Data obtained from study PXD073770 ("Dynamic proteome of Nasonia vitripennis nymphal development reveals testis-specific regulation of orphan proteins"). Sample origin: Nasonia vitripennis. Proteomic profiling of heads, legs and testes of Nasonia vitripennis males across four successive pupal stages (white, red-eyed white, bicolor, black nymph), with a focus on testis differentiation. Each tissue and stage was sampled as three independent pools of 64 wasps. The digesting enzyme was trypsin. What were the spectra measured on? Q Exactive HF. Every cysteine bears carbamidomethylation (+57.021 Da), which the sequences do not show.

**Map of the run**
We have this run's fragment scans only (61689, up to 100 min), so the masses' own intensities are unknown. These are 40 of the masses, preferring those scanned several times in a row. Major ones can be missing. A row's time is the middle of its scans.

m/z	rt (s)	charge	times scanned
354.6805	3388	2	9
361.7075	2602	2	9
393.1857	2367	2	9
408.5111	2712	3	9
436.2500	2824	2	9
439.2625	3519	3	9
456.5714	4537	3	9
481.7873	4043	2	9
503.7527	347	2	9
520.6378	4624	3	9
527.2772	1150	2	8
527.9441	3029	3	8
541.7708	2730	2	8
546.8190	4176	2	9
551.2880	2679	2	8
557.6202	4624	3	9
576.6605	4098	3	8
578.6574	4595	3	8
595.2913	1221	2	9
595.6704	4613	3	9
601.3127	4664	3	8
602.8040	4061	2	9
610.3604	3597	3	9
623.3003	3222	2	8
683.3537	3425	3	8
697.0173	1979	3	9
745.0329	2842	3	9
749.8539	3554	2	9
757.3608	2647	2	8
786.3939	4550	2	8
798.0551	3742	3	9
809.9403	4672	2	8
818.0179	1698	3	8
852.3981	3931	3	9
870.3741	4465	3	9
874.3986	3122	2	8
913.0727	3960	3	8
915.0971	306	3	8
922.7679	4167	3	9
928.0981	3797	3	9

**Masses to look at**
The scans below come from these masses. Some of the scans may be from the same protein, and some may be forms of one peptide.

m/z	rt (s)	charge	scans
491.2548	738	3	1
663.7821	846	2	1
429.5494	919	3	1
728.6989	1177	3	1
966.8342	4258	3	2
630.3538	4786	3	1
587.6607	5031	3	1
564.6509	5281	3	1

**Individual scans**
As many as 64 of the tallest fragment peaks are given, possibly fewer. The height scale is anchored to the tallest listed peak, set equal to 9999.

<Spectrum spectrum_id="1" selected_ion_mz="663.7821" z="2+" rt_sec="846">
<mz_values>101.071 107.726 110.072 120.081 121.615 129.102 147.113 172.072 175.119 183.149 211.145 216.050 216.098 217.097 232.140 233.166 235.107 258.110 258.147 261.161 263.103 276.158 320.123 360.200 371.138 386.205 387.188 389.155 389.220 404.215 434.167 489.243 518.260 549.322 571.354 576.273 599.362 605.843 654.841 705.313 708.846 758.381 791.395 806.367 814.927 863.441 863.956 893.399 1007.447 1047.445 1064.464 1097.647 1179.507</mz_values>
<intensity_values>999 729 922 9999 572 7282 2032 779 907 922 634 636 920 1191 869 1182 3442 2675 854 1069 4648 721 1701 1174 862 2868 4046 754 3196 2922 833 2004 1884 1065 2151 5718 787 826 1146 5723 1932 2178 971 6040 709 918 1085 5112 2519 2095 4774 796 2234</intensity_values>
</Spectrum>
Best hit: FDGNSTESEQGR
Chance of being right: 99%
Competing matches: none found
Protein: C3H1-type domain-containing protein (A0A7M7Q8E1)
Ions assigned: 101.071: Imm-Q, 120.081: Imm-F, 172.072: int GN, 175.119: y1, 232.140: y2, 235.107: a2, 258.110: int EQ, 263.103: b2, 320.123: b3, 360.200: y3, 434.167: b4, 489.243: y4, 576.273: y5, 705.313: y6, 806.367: y7, 893.399: y8, 1007.447: y9, 1047.445: y10-NH3, 1064.464: y10, 1179.507: y11

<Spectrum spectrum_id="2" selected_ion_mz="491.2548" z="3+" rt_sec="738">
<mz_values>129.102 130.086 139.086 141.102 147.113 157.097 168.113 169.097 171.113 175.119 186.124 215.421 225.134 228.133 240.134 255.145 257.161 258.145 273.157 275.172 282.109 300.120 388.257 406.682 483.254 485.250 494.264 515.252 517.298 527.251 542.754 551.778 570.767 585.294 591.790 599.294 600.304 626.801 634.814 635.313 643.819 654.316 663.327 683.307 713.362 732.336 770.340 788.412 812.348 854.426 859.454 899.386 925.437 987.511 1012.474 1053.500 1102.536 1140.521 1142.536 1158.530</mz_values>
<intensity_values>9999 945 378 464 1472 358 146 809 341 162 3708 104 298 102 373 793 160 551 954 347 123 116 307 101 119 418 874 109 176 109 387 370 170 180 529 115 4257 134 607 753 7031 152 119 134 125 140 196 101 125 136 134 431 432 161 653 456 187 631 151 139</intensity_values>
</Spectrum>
Best hit: GKSPDQARDELQK
Chance of being right: 99%
Competing matches: none found
Protein: Glucose-6-phosphate isomerase (100115189, A0A7M6UW58)
Ions assigned: 129.102: y1-H2O, 130.086: y1-NH3, 147.113: y1, 168.113: b2-H2O, 169.097: b2-NH3, 186.124: b2, 255.145: b3-H2O, 257.161: y2-H2O, 258.145: y2-NH3, 273.157: b3, 275.172: y2, 282.109: int SPD-H2O, 300.120: int SPD, 388.257: y3, 485.250: p-H2O+++, 494.264: y8++, 517.298: y4, 542.754: b10++, 551.778: y9++, 591.790: y10-NH3++, 599.294: b11++, 600.304: y10++, 634.814: y11-H2O++, 635.313: y11-NH3++, 643.819: y11++, 654.316: b12-H2O++, 663.327: b12++, 683.307: int PDQARD, 788.412: y6, 859.454: y7, 987.511: y8, 1102.536: y9

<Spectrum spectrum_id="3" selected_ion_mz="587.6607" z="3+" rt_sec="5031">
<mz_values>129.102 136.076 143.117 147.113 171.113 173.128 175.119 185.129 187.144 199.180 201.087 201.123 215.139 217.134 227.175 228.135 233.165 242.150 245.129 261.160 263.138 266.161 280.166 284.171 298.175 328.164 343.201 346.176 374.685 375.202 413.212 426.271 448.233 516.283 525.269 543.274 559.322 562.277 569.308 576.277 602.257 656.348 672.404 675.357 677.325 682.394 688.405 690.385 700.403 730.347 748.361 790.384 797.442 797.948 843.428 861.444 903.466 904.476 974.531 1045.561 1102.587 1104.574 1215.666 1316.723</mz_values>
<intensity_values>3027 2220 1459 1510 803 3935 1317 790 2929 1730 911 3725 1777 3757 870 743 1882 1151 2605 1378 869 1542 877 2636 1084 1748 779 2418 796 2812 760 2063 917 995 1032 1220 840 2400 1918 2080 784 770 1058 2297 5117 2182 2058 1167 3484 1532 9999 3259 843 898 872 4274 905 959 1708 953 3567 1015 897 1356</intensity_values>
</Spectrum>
Best hit: LSPFTLGALIATYEHK
Chance of being right: 90%
Competing matches: none found
Protein: Glucose-6-phosphate isomerase (100115189, A0A7M6UW58)
Ions assigned: 129.102: y1-H2O, 136.076: Imm-Y, 143.117: int LG-CO, 147.113: y1, 171.113: int LG, 173.128: a2, 185.129: int AL, 187.144: int TL-CO, 199.180: int LI-CO, 201.123: b2, 215.139: int TL, 217.134: int PF-CO, 227.175: int LI, 242.150: int LGA, 245.129: int PF, 266.161: y2-H2O, 280.166: b3-H2O, 284.171: y2, 298.175: b3, 328.164: int PFT-H2O, 346.176: int PFT, 374.685: y6++, 413.212: y3, 516.283: int PFTLG, 576.277: y4, 677.325: y5, 730.347: y6-H2O, 748.361: y6, 843.428: y7-H2O, 861.444: y7, 974.531: y8, 1045.561: y9, 1102.587: y10, 1215.666: y11, 1316.723: y12
Probably co-isolated: TGDGVLIAEIDLNLCR, charge 3, m/z 586.97; its peaks: 175.119: y1, 448.233: y3, 543.274: b6, 562.277: y4, 675.357: y5, 790.384: y6, 903.466: y7

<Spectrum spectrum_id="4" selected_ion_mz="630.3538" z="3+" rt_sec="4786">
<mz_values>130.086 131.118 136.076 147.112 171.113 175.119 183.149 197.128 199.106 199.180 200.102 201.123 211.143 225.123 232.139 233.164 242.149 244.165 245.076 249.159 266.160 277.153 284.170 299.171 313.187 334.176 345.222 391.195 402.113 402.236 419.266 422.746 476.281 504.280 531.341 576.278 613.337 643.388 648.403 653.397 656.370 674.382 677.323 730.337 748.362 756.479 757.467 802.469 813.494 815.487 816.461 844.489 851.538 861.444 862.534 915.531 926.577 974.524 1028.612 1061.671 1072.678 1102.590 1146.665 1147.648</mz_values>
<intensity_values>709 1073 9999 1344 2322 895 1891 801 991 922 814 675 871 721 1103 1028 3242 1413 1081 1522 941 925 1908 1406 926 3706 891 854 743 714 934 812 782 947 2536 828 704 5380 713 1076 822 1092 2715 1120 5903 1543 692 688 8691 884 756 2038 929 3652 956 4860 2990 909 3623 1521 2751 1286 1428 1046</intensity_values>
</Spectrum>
Compared with scan 3, this peptide measures about 128.08 Da heavier. Shared peaks include scan 3's y1, y2, y4, y5, y6, y7, y8 and y10.
Best hit: KLSPFTLGALIATYEHK
Chance of being right: 99%
Competing matches: none found
Protein: Glucose-6-phosphate isomerase (100115189, A0A7M6UW58)
Ions assigned: 130.086: y1-NH3, 136.076: Imm-Y, 147.112: y1, 242.149: int LGA, 266.160: y2-H2O, 284.170: y2, 422.746: b8++, 576.278: y4, 648.403: b13-H2O++, 656.370: b6-H2O, 674.382: b6, 677.323: y5, 748.362: y6, 844.489: b8, 861.444: y7, 915.531: b9, 974.524: y8, 1028.612: b10, 1102.590: y10
Probably co-isolated: IGYLGIGQIIGR, charge 2, m/z 630.38; its peaks: 171.113: b2, 175.119: y1, 232.139: y2, 334.176: b3, 345.222: y3, 504.280: b5, 643.388: y6, 813.494: y8, 926.577: y9, 1146.665: y11

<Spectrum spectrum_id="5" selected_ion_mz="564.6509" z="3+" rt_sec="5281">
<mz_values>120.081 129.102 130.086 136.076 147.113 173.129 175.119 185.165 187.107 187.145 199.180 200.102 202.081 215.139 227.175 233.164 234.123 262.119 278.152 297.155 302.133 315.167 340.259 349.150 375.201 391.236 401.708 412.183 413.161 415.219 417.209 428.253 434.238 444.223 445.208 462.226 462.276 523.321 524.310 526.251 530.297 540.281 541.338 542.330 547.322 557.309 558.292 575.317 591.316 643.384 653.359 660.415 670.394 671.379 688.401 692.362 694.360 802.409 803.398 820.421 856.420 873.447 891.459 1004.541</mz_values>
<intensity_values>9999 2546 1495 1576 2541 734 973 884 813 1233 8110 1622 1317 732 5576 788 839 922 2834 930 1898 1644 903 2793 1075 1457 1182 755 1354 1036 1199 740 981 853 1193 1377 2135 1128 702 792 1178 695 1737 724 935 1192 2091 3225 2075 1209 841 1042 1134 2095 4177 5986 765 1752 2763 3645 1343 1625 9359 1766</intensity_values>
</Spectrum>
Best hit: ILLSNFLAQTEALMK
Chance of being right: 99%
Competing matches: none found
Protein: Glucose-6-phosphate isomerase (100115189, A0A7M6UW58)
Ions assigned: 120.081: Imm-F, 129.102: y1-H2O, 130.086: y1-NH3, 147.113: y1, 199.180: a2, 200.102: int AQ, 202.081: int SN, 227.175: b2, 234.123: int NF-CO, 262.119: int NF, 278.152: y2, 297.155: int LSN-H2O, 302.133: int TEA, 315.167: int LSN, 340.259: b3, 349.150: int SNF, 375.201: int NFL, 391.236: y3, 401.708: y7-H2O++, 415.219: int TEAL, 428.253: int LLSN, 445.208: int EALM, 462.276: y4, 523.321: b5-H2O, 524.310: b5-NH3, 541.338: b5, 591.316: y5, 670.394: b6-H2O, 671.379: b6-NH3, 688.401: b6, 692.362: y6, 802.409: y7-H2O, 803.398: y7-NH3, 820.421: y7, 873.447: y8-H2O, 891.459: y8, 1004.541: y9

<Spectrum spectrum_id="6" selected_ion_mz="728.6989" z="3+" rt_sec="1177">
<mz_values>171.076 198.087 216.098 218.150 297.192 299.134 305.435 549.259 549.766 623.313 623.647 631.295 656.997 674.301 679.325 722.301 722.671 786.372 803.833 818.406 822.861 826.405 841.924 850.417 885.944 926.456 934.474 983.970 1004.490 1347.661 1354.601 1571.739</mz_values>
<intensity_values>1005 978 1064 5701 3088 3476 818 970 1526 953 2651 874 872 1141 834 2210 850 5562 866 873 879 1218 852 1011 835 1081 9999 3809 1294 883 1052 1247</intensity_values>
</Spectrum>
Best hit: AGSTPAKPVNQEWSNRQDAK
Chance of being right: 99%
Competing matches: none found
Protein: C3H1-type domain-containing protein (A0A7M7Q8E1)
Ions assigned: 198.087: b3-H2O, 216.098: b3, 218.150: y2, 297.192: int PAK, 299.134: b4-H2O, 631.295: y10++, 656.997: y17+++, 679.325: y11-H2O++, 786.372: y13++, 818.406: y7, 841.924: y14-NH3++, 850.417: y14++, 885.944: y15++, 926.456: b17++, 934.474: y16++, 983.970: b18++, 1004.490: y8, 1571.739: y13

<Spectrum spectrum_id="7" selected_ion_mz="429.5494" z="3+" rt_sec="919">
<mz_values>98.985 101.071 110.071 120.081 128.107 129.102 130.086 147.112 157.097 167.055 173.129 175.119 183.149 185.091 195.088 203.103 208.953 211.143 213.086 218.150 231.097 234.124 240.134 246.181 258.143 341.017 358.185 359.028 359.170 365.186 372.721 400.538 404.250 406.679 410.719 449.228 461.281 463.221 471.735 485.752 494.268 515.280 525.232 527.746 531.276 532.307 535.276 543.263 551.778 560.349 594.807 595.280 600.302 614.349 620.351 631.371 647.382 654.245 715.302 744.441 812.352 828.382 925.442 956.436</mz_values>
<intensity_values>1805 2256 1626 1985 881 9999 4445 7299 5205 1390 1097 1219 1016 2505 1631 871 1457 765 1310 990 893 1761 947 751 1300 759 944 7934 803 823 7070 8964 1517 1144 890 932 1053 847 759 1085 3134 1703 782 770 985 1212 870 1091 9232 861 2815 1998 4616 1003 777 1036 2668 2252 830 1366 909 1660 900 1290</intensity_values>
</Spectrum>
Relative to scan 2, this peptide measures about 185.12 Da lighter. Recurring here: scan 2's y1, y8++, y9++ and y10++.
Best hit: SPDQARDELQK
Chance of being right: 90%
Competing matches: none found
Protein: Glucose-6-phosphate isomerase (100115189, A0A7M6UW58)
Ions assigned: 101.071: Imm-Q, 129.102: y1-H2O, 130.086: y1-NH3, 147.112: y1, 157.097: a2, 185.091: b2, 258.143: y2-NH3, 400.538: y10+++, 485.752: y8-NH3++, 494.268: y8++, 543.263: y9-NH3++, 551.778: y9++, 600.302: y10++

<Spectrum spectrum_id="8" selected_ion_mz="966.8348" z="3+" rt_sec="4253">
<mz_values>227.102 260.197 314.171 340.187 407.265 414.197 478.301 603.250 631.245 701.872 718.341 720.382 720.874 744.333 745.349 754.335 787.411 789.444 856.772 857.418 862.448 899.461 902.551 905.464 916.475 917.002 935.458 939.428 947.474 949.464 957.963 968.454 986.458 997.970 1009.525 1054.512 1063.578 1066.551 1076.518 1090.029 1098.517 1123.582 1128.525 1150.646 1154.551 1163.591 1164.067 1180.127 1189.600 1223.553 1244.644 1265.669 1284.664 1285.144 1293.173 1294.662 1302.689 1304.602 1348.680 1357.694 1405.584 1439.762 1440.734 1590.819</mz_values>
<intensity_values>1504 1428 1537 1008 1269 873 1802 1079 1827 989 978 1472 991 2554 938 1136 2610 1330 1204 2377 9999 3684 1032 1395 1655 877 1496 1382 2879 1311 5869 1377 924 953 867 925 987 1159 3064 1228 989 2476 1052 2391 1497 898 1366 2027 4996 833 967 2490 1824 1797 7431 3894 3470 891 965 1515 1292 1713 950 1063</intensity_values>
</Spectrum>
Best hit: AIEPELNNADKITSHDSSTNGLIAFIK
Chance of being right: 99%
Competing matches: none found
Protein: Glucose-6-phosphate isomerase (100115189, A0A7M6UW58)
Ions assigned: 260.197: y2, 314.171: b3, 340.187: int IEP, 407.265: y3, 478.301: y4, 701.872: y13++, 787.411: y15-NH3++, 862.448: y24+++, 905.464: y25+++, 935.458: b9-NH3, 1009.525: y19++, 1066.551: y20++, 1123.582: y21++, 1150.646: y11, 1154.551: b22++, 1180.127: y22++, 1244.644: y23++, 1265.669: y12, 1284.664: y24-NH3++, 1293.173: y24++, 1348.680: y25-H2O++, 1357.694: y25++, 1590.819: y15
Probably co-isolated: ESNYHLLESVQESLER, charge 2, m/z 966.97; its peaks: 631.245: b5, 744.333: b6, 857.418: b7, 947.474: y8, 986.458: b8, 1076.518: y9, 1189.600: y10, 1302.689: y11

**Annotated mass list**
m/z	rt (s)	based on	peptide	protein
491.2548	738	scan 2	GKSPDQARDELQK	Glucose-6-phosphate isomerase (A0A7M6UW58)
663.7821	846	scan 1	FDGNSTESEQGR	C3H1-type domain-containing protein (A0A7M7Q8E1)
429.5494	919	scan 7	SPDQARDELQK	Glucose-6-phosphate isomerase (A0A7M6UW58)
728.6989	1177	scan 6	AGSTPAKPVNQEWSNRQDAK	C3H1-type domain-containing protein (A0A7M7Q8E1)
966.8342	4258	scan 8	AIEPELNNADKITSHDSSTNGLIAFIK	Glucose-6-phosphate isomerase (A0A7M6UW58)
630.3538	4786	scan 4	KLSPFTLGALIATYEHK	Glucose-6-phosphate isomerase (A0A7M6UW58)
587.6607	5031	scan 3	LSPFTLGALIATYEHK	Glucose-6-phosphate isomerase (A0A7M6UW58)
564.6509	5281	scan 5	ILLSNFLAQTEALMK	Glucose-6-phosphate isomerase (A0A7M6UW58)

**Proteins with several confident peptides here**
- Scans 1 and 6: 2 peptides of C3H1-type domain-containing protein (A0A7M7Q8E1). These scans cover residues 178-209 of its 548 residues.
- Scans 2, 3, 4, 5, 7 and 8: 6 peptides of Glucose-6-phosphate isomerase (100115189, A0A7M6UW58). These scans cover residues 427-454, 484-500 and 527-553 of its 557 residues.